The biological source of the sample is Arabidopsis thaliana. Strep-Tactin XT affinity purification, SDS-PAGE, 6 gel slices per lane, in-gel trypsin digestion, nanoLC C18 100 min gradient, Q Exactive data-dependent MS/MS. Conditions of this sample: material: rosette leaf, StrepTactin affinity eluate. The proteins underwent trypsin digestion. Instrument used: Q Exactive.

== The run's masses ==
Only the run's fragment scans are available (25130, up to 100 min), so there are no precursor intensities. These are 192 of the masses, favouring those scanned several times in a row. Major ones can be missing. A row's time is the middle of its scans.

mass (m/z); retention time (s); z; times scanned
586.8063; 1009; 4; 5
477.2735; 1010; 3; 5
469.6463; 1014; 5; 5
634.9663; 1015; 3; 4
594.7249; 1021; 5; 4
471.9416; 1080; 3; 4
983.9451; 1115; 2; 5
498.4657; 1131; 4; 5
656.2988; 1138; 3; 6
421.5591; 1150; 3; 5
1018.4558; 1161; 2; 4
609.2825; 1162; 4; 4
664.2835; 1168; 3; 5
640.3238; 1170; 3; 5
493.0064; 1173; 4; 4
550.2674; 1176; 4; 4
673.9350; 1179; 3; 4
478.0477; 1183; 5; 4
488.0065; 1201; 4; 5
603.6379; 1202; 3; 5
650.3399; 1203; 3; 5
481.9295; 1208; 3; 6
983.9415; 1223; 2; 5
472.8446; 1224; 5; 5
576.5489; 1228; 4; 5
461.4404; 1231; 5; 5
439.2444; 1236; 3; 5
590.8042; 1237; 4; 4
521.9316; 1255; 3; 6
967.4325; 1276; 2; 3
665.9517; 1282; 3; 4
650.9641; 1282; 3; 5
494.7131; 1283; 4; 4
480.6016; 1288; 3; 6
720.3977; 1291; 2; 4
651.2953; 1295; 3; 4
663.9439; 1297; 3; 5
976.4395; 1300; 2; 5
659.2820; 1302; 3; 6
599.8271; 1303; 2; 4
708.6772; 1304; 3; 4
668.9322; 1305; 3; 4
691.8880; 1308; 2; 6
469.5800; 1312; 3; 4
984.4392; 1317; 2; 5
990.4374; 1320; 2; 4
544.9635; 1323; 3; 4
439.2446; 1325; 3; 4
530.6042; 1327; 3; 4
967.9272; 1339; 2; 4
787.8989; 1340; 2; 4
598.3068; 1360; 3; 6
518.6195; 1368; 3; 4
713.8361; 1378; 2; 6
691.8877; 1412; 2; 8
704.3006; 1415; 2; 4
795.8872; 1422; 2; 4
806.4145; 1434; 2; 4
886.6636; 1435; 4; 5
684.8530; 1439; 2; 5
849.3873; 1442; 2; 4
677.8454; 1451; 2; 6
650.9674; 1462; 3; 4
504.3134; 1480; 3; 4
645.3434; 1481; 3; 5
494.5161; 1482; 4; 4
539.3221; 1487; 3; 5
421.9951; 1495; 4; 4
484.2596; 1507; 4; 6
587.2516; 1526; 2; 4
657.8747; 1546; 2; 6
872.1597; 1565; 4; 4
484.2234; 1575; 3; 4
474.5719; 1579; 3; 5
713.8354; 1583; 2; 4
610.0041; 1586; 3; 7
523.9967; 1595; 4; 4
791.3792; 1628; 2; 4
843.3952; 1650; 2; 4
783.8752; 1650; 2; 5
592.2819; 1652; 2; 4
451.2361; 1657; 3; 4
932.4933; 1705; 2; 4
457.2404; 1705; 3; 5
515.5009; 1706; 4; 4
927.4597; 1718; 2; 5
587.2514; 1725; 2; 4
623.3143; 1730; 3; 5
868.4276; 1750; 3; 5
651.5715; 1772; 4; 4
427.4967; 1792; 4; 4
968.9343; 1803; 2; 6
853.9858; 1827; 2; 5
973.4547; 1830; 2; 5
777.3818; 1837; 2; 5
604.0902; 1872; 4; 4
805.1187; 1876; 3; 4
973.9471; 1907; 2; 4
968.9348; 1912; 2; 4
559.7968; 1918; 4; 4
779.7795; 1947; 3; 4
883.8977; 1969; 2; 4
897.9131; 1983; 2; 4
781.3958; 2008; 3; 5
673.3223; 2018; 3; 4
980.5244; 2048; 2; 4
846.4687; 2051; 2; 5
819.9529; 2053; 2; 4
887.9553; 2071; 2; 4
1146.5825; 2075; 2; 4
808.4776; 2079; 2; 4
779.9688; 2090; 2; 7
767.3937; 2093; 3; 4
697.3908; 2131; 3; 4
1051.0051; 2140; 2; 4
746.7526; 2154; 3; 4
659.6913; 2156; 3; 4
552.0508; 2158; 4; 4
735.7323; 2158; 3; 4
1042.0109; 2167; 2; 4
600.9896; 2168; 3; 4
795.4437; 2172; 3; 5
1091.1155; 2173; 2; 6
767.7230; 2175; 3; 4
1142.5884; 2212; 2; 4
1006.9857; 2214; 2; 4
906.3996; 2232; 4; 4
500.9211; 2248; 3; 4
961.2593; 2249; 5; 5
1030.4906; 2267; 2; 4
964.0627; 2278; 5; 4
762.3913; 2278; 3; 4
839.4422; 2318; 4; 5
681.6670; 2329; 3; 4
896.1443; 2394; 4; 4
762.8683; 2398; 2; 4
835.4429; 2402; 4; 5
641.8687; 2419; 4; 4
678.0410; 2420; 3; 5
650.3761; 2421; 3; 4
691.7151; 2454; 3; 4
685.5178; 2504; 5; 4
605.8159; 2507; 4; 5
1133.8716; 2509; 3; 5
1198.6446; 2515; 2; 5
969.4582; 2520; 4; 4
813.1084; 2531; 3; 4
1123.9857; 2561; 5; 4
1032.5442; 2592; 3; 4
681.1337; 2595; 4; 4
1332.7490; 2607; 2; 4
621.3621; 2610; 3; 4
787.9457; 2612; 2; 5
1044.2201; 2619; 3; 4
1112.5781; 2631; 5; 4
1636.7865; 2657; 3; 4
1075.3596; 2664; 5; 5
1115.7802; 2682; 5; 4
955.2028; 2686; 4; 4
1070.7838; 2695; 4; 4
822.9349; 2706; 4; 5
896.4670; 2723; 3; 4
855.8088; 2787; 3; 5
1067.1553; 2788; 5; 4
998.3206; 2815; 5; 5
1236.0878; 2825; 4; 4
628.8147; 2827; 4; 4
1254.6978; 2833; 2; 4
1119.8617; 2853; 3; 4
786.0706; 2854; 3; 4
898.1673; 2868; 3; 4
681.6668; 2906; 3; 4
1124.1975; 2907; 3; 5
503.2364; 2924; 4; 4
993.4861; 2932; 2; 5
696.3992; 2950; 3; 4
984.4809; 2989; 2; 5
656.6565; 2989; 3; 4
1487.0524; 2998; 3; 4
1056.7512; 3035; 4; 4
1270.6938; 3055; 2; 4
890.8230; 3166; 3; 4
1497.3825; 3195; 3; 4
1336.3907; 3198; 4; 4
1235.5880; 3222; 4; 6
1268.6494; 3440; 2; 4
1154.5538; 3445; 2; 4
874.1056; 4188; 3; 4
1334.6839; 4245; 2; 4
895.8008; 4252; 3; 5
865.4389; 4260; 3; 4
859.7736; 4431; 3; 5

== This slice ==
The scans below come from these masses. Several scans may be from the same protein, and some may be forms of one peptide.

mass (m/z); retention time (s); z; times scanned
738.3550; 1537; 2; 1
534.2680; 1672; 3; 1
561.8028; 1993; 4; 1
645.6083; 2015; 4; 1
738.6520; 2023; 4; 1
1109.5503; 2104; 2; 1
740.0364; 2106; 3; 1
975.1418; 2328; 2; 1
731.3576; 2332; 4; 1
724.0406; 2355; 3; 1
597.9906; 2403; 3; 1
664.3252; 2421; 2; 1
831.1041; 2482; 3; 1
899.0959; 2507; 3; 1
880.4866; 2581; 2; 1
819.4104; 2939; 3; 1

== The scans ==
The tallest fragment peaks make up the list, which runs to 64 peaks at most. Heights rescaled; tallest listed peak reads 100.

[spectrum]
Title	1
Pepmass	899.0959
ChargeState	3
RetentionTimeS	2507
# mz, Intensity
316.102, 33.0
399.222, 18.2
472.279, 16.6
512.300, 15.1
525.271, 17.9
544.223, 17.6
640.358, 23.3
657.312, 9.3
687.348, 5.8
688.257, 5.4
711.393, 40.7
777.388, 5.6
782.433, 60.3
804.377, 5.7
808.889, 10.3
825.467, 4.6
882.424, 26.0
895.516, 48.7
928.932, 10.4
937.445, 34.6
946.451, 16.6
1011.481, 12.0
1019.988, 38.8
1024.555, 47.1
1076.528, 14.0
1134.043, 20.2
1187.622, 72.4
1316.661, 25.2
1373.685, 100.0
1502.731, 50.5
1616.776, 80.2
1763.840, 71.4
Annotation:
512.300  y_4
640.358  y_5
711.393  y_6
782.433  y_7
895.516  y_8
1024.555  y_9
1187.622  y_10
1316.661  y_11
1373.685  y_12
687.348  y_12^2
1502.731  y_13
1616.776  y_14
808.889  y_14^2
1763.840  y_15
882.424  y_15^2
946.451  y_16^2
1019.988  y_17^2
1076.528  y_18^2
1134.043  y_19^2
544.223  b_5
657.312  b_6
804.377  b_7
937.445  y_16-H2O^2
1011.481  y_17-NH3^2
Best hit: AEDLDLFQFNEGEYELAAQLHSR [very high, 99%]
Source protein: Alpha-glucan phosphorylase 2, cytosolic (PHS2, Q9SD76)

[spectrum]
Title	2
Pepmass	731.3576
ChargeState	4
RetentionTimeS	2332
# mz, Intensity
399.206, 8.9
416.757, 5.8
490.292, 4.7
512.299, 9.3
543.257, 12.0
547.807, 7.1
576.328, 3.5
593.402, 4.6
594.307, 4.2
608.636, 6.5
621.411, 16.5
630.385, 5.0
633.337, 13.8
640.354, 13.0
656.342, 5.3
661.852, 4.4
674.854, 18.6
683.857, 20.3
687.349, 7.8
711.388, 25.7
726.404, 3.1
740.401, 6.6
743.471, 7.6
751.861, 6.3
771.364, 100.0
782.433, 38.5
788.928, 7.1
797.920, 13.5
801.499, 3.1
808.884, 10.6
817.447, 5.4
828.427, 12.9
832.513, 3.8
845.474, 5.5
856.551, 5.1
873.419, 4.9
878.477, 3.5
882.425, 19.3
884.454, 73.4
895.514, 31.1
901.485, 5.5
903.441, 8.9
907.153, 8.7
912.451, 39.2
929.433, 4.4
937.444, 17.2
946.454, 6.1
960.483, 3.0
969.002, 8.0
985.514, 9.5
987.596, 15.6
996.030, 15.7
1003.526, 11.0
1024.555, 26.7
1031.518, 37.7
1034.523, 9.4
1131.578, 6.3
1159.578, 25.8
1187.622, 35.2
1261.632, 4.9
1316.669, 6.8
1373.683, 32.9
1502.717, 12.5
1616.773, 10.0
Against scan 1, the neutral mass is about 227.14 Da heavier. Shared peaks include that scan's y_11, y_12, y_12^2, y_13, y_14, y_14^2, y_15^2 and y_16^2. Shifted by that mass: scan 1's b_5 to 771.364 (b_7 here), b_6 to 884.454 (b_8 here), b_7 to 1031.518 (b_9 here).
Annotation:
399.206  y_3
512.299  y_4
640.354  y_5
711.388  y_6
782.433  y_7
895.514  y_8
1024.555  y_9
1187.622  y_10
594.307  y_10^2
1316.669  y_11
1373.683  y_12
687.349  y_12^2
1502.717  y_13
751.861  y_13^2
1616.773  y_14
808.884  y_14^2
882.425  y_15^2
946.454  y_16^2
543.257  b_5
656.342  b_6
771.364  b_7
884.454  b_8
1031.518  b_9
1159.578  b_10
878.477  y_8-NH3
873.419  y_15-H2O^2
937.444  y_16-H2O^2
1003.526  a_9
1131.578  a_10
Best hit: ARAEDLDLFQFNEGEYELAAQLHSR [very high, 99%]
Source protein: Alpha-glucan phosphorylase 2, cytosolic (PHS2, Q9SD76)

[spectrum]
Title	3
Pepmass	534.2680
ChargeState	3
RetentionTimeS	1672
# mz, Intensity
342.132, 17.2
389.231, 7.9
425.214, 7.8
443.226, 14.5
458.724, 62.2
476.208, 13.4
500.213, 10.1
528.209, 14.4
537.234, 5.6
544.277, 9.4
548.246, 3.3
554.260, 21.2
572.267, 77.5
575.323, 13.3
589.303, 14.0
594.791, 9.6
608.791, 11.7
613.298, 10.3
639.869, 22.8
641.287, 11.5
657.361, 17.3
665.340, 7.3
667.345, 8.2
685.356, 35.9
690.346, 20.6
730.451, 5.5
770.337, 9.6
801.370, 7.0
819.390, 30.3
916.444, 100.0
Annotation:
575.323  y_4
690.346  y_5
819.390  y_6
916.444  y_7
458.724  y_7^2
443.226  b_4
572.267  b_5
685.356  b_6
801.370  y_6-H2O
425.214  b_4-H2O
554.260  b_5-H2O
667.345  b_6-H2O
544.277  a_5
657.361  a_6
342.132  int PED
528.209  int PEDW
770.337  int PEDWLE
Best hit: KGQEEIPEDWLEK [very high, 99%]
Source protein: Alpha-glucan phosphorylase 2, cytosolic (PHS2, Q9SD76)

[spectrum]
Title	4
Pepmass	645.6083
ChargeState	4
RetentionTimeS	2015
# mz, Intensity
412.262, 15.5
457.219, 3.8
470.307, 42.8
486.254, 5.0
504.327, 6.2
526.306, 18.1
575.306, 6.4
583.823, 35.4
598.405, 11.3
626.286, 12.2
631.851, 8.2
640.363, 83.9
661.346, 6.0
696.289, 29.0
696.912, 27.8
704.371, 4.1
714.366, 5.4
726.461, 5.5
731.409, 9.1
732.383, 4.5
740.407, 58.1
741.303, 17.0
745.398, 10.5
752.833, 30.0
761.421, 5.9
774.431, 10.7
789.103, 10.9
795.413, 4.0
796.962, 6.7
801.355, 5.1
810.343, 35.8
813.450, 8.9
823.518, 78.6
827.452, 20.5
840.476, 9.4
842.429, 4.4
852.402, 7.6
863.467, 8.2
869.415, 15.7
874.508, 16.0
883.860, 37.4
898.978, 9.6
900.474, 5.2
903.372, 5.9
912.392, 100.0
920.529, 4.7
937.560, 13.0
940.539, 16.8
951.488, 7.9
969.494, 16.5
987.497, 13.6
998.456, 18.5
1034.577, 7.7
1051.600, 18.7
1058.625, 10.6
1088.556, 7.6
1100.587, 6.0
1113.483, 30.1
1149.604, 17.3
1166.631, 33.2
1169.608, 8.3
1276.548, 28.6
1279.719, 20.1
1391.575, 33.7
Annotation:
470.307  y_4
598.405  y_5
726.461  y_6
823.518  y_7
412.262  y_7^2
937.560  y_8
1051.600  y_9
526.306  y_9^2
1166.631  y_10
583.823  y_10^2
1279.719  y_11
640.363  y_11^2
696.912  y_12^2
740.407  y_13^2
796.962  y_14^2
840.476  y_15^2
940.539  y_17^2
789.103  y_21^3
827.452  y_22^3
813.450  b_7
900.474  b_8
987.497  b_9
1100.587  b_10
920.529  y_8-NH3
1034.577  y_9-NH3
1149.604  y_10-NH3
575.306  y_10-NH3^2
631.851  y_11-NH3^2
731.409  y_13-H2O^2
795.413  b_7-H2O
969.494  b_9-H2O
1169.608  b_11-H2O
486.254  int LEDK
Best hit: VDLEDKISSLSILDNNPQKPVVR [very high, 99%]
Source protein: Alpha-glucan phosphorylase 2, cytosolic (PHS2, Q9SD76)
Another precursor seems to contribute: IGFDLDYDEKDSSYNR [z=3] - y_5 626.286, y_7 869.415, y_8 998.456, y_9 1113.483, y_10 1276.548, y_11 1391.575

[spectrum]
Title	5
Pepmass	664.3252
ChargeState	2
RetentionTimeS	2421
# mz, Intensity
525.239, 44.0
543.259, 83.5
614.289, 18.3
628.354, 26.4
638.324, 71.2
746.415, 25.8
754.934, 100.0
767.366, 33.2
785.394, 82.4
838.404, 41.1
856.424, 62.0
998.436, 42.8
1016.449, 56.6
Annotation:
543.259  b_4
785.394  b_6
856.424  b_7
1016.449  b_8
525.239  b_4-H2O
638.324  b_5-H2O
767.366  b_6-H2O
838.404  b_7-H2O
998.436  b_8-H2O
Best hit: EIWNIEAC[+57.0215]PVP [high, 90%]
Source protein: Alpha-glucan phosphorylase 2, cytosolic (PHS2, Q9SD76)

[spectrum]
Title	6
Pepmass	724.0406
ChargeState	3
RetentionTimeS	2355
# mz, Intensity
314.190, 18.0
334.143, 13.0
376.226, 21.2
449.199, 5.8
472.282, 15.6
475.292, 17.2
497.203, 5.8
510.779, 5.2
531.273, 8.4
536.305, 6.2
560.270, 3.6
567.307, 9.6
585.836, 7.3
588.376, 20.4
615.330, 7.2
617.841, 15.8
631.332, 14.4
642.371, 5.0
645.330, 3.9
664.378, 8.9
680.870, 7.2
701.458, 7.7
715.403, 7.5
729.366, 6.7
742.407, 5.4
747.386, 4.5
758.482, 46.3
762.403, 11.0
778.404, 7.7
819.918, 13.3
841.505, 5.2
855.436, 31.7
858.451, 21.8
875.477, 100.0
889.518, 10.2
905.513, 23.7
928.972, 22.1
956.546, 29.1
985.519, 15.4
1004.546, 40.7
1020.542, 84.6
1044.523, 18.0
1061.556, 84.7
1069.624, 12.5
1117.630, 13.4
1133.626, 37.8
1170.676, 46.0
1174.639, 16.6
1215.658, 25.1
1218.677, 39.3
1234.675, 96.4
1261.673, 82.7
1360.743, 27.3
Annotation:
664.378  y_5
875.477  y_7
1061.556  y_8
531.273  y_8^2
1174.639  y_9
1261.673  y_10
631.332  y_10^2
1360.743  y_11
680.870  y_11^2
762.403  y_12^2
819.918  y_13^2
855.436  y_14^2
928.972  y_15^2
985.519  y_16^2
858.451  y_7-NH3
1044.523  y_8-NH3
334.143  int FAD
497.203  int FADY
615.330  int PNKFQ
729.366  int PNKFQN
Best hit: AELFADYVSIWPNKFQNK [very high, 99%]
Source protein: Alpha-glucan phosphorylase 2, cytosolic (PHS2, Q9SD76)
Another precursor seems to contribute: VITLDM[+15.9949]GLLVAGTK [z=2] - y_5 475.292, y_6 588.376, y_7 701.458, y_8 758.482, y_9 905.513, y_10 1020.542, y_11 1133.626, y_12 1234.675

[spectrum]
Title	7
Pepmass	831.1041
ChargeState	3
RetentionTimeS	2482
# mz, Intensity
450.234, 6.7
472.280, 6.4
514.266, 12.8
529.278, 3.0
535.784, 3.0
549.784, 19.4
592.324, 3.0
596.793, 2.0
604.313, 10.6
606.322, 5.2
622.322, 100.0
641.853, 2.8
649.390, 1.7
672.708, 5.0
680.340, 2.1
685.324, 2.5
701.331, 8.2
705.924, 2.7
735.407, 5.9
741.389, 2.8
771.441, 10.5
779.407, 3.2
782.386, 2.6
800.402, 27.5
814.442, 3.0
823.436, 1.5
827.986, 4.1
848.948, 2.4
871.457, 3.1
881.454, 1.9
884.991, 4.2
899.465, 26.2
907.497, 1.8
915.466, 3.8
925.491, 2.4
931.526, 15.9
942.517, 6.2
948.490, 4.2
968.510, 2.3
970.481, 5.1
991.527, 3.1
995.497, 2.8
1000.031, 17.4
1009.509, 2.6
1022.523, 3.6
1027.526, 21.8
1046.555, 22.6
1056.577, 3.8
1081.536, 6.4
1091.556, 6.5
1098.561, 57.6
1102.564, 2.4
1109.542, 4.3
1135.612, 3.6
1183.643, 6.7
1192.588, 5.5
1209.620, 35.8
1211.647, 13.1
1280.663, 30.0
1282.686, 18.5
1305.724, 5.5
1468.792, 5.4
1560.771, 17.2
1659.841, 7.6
Annotation:
622.322  y_6
735.407  y_7
931.526  y_9
1046.555  y_10
1209.620  y_11
1280.663  y_12
529.278  b_4
701.331  b_6
800.402  b_7
899.465  b_8
450.234  b_8^2
1027.526  b_9
514.266  b_9^2
1098.561  b_10
549.784  b_10^2
1211.647  b_11
606.322  b_11^2
1282.686  b_12
641.853  b_12^2
1560.771  b_14
1659.841  b_15
604.313  y_6-H2O
814.442  y_8-H2O
1192.588  y_11-NH3
596.793  y_11-NH3^2
782.386  b_7-H2O
881.454  b_8-H2O
1009.509  b_9-H2O
1081.536  b_10-NH3
Best hit: KWVDGDVVQALAYDVPIPGYGTK [very high, 99%]
Source protein: Alpha-glucan phosphorylase 2, cytosolic (PHS2, Q9SD76)

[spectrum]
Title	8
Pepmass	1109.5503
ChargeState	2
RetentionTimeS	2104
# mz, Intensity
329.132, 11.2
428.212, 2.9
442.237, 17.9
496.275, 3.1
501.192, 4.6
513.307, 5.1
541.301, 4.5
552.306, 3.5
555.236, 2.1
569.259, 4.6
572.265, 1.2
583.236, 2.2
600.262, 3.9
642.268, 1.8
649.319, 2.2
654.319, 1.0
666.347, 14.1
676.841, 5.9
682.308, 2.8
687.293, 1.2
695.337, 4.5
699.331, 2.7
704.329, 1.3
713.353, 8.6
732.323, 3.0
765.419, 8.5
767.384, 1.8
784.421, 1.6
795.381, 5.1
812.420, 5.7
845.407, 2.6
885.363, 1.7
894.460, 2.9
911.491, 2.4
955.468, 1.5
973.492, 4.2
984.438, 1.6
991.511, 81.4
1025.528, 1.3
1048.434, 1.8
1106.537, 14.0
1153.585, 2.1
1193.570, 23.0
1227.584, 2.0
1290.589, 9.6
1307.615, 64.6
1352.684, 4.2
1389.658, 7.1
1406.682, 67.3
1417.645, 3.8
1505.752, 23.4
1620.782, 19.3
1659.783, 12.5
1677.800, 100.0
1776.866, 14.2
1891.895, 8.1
Annotation:
552.306  y_4
666.347  y_5
765.419  y_6
894.460  y_7
991.511  y_8
1106.537  y_9
1193.570  y_10
1307.615  y_11
654.319  y_11^2
1406.682  y_12
1505.752  y_13
1620.782  y_14
1677.800  y_15
1776.866  y_16
1891.895  y_17
442.237  b_4
541.301  b_5
713.353  b_7
812.420  b_8
911.491  b_9
1025.528  b_10
1227.584  b_12
649.319  y_5-NH3
973.492  y_8-H2O
1290.589  y_11-NH3
1389.658  y_12-NH3
1659.783  y_15-H2O
695.337  b_7-H2O
795.381  b_8-NH3
513.307  a_5
784.421  a_8
428.212  int VNDV
569.259  int PEVNE
732.323  int PEVNEY
Best hit: LVNDVGDVVNSDPEVNEYLK [very high, 99%]
Source protein: Alpha-glucan phosphorylase 2, cytosolic (PHS2, Q9SD76)

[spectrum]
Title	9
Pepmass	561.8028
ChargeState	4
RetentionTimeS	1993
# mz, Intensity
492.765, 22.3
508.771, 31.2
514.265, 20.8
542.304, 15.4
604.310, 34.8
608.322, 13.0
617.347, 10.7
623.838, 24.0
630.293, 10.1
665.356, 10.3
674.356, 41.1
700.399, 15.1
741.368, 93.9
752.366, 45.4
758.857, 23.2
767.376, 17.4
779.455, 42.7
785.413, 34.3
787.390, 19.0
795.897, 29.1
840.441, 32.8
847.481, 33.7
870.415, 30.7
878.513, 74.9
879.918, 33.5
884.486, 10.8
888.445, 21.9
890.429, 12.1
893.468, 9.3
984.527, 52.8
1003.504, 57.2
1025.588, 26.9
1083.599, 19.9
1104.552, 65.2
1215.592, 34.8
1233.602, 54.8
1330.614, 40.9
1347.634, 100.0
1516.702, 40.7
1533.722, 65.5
Annotation:
700.399  y_6
847.481  y_7
984.527  y_8
492.765  y_8^2
1083.599  y_9
542.304  y_9^2
623.838  y_10^2
674.356  y_11^2
795.897  y_13^2
665.356  y_11-H2O^2
787.390  y_13-NH3^2
879.918  y_14-H2O^2
Best hit: LIQLWNETYVHFNKVDPK [high, 90%]
Source protein: Alpha-glucan phosphorylase 2, cytosolic (PHS2, Q9SD76)

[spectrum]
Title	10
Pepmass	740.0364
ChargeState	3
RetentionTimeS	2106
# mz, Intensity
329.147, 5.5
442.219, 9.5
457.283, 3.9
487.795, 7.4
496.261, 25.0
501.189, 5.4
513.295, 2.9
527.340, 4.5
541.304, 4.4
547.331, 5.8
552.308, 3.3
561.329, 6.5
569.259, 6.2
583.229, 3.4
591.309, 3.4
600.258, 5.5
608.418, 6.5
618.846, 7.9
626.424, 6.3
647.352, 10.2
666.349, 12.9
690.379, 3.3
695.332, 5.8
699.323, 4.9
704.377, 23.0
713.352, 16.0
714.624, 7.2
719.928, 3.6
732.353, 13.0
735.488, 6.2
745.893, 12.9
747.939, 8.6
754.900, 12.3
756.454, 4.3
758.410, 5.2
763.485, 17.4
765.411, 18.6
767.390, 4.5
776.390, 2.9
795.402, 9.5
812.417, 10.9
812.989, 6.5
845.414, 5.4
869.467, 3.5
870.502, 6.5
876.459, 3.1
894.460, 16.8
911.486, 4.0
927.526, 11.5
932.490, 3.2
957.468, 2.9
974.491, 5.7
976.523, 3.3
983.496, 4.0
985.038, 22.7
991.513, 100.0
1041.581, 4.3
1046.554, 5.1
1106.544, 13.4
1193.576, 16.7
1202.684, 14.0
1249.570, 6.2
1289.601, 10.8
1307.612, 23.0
Same neutral mass as scan 8, in a different charge state and at about the same time. Recurring here: that scan's y_4, y_5, y_6, y_7, y_8, y_9, y_10 and y_11.
Annotation:
552.308  y_4
666.349  y_5
765.411  y_6
894.460  y_7
991.513  y_8
496.261  y_8^2
1106.544  y_9
1193.576  y_10
1307.612  y_11
541.304  b_5
713.352  b_7
812.417  b_8
911.486  b_9
876.459  y_7-H2O
974.491  y_8-NH3
1289.601  y_11-H2O
695.332  b_7-H2O
795.402  b_8-NH3
329.147  int VND
569.259  int PEVNE
Best hit: LVNDVGDVVNSDPEVNEYLK [very high, 99%]
Source protein: Alpha-glucan phosphorylase 2, cytosolic (PHS2, Q9SD76)

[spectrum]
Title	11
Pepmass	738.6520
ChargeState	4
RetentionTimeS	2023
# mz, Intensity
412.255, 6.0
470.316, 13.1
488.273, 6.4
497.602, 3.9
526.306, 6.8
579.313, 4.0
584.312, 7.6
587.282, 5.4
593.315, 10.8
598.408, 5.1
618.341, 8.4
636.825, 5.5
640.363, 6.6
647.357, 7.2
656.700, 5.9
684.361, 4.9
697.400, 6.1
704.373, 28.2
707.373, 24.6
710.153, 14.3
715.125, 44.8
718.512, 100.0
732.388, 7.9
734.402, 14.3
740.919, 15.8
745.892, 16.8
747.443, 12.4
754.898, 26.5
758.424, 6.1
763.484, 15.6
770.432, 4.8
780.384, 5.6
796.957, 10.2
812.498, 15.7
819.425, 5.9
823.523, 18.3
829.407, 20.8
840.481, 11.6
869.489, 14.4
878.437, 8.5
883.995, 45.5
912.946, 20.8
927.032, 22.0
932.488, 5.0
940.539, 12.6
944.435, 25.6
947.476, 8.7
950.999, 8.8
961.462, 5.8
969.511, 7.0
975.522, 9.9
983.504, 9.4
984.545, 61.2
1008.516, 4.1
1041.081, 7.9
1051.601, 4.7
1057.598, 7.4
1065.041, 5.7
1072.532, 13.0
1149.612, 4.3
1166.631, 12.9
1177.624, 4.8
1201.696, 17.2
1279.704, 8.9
Compared with scan 4, this peptide measures about 372.17 Da heavier. Recurring here: scan 4's y_9, y_9^2, y_10, y_11, y_11^2, y_14^2, y_15^2 and y_17^2.
Annotation:
470.316  y_4
598.408  y_5
823.523  y_7
412.255  y_7^2
1051.601  y_9
526.306  y_9^2
1166.631  y_10
1279.704  y_11
640.363  y_11^2
796.957  y_14^2
840.481  y_15^2
883.995  y_16^2
940.539  y_17^2
587.282  b_5
829.407  b_7
944.435  b_8
1072.532  b_9
593.315  b_10^2
636.825  b_11^2
950.999  b_17^2
1065.041  b_19^2
1149.612  y_10-NH3
584.312  b_10-H2O^2
734.402  p-NH3^4
Best hit: DTRVDLEDKISSLSILDNNPQKPVVR [very high, 99%]
Source protein: Alpha-glucan phosphorylase 2, cytosolic (PHS2, Q9SD76)

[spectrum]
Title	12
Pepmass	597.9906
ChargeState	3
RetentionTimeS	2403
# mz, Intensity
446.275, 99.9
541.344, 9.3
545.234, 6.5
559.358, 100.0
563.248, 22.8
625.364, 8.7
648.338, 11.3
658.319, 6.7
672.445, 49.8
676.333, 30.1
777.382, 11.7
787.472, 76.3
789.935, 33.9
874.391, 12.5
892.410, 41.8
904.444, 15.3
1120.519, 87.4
Annotation:
446.275  y_4
559.358  y_5
672.445  y_6
787.472  y_7
563.248  b_4
676.333  b_5
777.382  b_6
892.410  b_7
1120.519  b_9
541.344  y_5-H2O
545.234  b_4-H2O
658.319  b_5-H2O
874.391  b_7-H2O
648.338  a_5
Best hit: TDKW[+31.9898]ITDLDLLTGLR [high, 85%]
Source protein: Alpha-glucan phosphorylase 2, cytosolic (PHS2, Q9SD76)

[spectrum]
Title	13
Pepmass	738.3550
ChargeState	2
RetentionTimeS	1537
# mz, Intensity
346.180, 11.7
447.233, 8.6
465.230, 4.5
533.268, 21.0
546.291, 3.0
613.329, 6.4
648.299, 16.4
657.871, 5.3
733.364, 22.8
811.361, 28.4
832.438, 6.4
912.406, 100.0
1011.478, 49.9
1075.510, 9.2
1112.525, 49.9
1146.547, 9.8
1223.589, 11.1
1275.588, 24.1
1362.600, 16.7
Annotation:
533.268  y_5
648.299  y_6
811.361  y_7
912.406  y_8
1011.478  y_9
1112.525  y_10
1275.588  y_11
465.230  b_4
346.180  b_3-H2O
546.291  b_5-H2O
Best hit: LSYTVTYDAEASR [very high, 99%]
Source protein: Subtilisin-like protease SBT1.1 (SBTI1.1, Q84WS0)

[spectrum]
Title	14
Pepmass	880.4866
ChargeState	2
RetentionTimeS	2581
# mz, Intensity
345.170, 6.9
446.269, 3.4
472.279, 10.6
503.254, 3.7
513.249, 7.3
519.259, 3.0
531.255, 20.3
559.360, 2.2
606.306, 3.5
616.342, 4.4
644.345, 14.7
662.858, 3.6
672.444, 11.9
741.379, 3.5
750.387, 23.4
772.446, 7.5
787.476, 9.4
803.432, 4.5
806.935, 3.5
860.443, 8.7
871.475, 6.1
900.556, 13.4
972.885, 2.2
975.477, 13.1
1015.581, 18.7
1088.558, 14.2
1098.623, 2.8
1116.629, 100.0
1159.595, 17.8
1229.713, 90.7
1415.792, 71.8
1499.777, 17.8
Relative to scan 12, this peptide measures about 31.99 Da lighter. Recurring here: that scan's y_4, y_5, y_6 and y_7. Shifted by that mass: scan 12's b_4 to 531.255, b_5 to 644.345.
Annotation:
446.269  y_4
559.360  y_5
672.444  y_6
787.476  y_7
900.556  y_8
1015.581  y_9
1116.629  y_10
1229.713  y_11
1415.792  y_12
772.446  y_13^2
531.255  b_4
644.345  b_5
1098.623  y_10-H2O
513.249  b_4-H2O
871.475  p-H2O^2
Best hit: TDKWITDLDLLTGLR [very high, 99%]
Source protein: Alpha-glucan phosphorylase 2, cytosolic (PHS2, Q9SD76)

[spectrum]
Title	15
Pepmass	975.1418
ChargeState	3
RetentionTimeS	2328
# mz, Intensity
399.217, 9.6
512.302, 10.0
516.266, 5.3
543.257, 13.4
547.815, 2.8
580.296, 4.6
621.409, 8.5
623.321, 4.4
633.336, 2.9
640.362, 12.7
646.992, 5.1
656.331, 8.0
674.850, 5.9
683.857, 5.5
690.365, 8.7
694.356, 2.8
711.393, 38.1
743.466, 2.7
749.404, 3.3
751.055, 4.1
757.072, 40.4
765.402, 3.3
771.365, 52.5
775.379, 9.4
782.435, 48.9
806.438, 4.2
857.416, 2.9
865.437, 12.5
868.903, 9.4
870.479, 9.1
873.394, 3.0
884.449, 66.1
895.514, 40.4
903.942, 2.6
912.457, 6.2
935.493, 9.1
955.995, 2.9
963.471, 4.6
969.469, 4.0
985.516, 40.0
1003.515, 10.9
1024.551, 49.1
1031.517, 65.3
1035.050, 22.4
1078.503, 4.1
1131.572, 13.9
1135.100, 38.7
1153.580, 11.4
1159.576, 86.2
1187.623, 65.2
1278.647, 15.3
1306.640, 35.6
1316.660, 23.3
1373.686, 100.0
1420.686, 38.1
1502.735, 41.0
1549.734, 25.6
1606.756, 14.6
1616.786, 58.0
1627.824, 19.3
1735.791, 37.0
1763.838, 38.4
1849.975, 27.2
Annotation:
399.217  y_3
512.302  y_4
640.362  y_5
711.393  y_6
782.435  y_7
895.514  y_8
1024.551  y_9
1187.623  y_10
1316.660  y_11
1373.686  y_12
1502.735  y_13
1616.786  y_14
1763.838  y_15
543.257  b_5
656.331  b_6
771.365  b_7
884.449  b_8
1031.517  b_9
516.266  b_9^2
1159.576  b_10
580.296  b_10^2
1306.640  b_11
1420.686  b_12
1549.734  b_13
775.379  b_13^2
1606.756  b_14
1735.791  b_15
623.321  y_5-NH3
694.356  y_6-NH3
765.402  y_7-NH3
1278.647  a_11
Best hit: ARAEDLDLFQFNEGEYELAAQLHSR with an M+1 precursor [very high, 99%]
Source protein: Alpha-glucan phosphorylase 2, cytosolic (PHS2, Q9SD76)

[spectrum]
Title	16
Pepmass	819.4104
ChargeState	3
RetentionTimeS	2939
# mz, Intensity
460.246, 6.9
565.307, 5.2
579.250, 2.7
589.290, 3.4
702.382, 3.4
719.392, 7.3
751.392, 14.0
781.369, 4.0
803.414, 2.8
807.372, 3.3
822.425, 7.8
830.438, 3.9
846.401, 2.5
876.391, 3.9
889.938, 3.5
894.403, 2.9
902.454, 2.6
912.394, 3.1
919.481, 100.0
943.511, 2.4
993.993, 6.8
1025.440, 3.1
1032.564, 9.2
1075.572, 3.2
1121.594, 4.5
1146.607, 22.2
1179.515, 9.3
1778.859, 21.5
Annotation:
565.307  y_5
751.392  y_6
822.425  y_7
919.481  y_8
460.246  y_8^2
1032.564  y_9
1146.607  y_10
807.372  b_7
894.403  b_8
1025.440  b_9
902.454  y_8-NH3
876.391  b_8-H2O
1179.515  b_11-H2O
Best hit: LASC[+57.0215]FLDSMATLNLPAWGYGLR [high, 90%]
Source protein: Alpha-glucan phosphorylase 2, cytosolic (PHS2, Q9SD76)

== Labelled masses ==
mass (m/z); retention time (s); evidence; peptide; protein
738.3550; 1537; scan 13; LSYTVTYDAEASR; SBTI1.1
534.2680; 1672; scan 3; KGQEEIPEDWLEK; PHS2
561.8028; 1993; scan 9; LIQLWNETYVHFNKVDPK; PHS2
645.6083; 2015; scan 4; VDLEDKISSLSILDNNPQKPVVR; PHS2
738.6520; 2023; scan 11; DTRVDLEDKISSLSILDNNPQKPVVR; PHS2
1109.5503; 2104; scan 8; LVNDVGDVVNSDPEVNEYLK; PHS2
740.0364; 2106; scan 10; LVNDVGDVVNSDPEVNEYLK; PHS2
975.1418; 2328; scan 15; ARAEDLDLFQFNEGEYELAAQLHSR with an M+1 precursor; PHS2
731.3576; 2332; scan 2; ARAEDLDLFQFNEGEYELAAQLHSR; PHS2
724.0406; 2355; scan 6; AELFADYVSIWPNKFQNK; PHS2
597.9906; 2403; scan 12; TDKW[+31.9898]ITDLDLLTGLR; PHS2
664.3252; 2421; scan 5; EIWNIEAC[+57.0215]PVP; PHS2
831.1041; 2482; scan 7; KWVDGDVVQALAYDVPIPGYGTK; PHS2
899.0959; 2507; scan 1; AEDLDLFQFNEGEYELAAQLHSR; PHS2
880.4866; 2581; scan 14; TDKWITDLDLLTGLR; PHS2
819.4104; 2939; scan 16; LASC[+57.0215]FLDSMATLNLPAWGYGLR; PHS2

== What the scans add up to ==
- Scans 1, 2, 3, 4, 5, 6, 7, 8, 9, 10, 11, 12, 14, 15 and 16: 12 peptides of Alpha-glucan phosphorylase 2, cytosolic (PHS2, Q9SD76). These scans cover residues 66-83, 142-163, 176-188, 218-240, 252-276, 418-443, 468-485, 512-526, 629-648 and 831-841 of its 841 residues.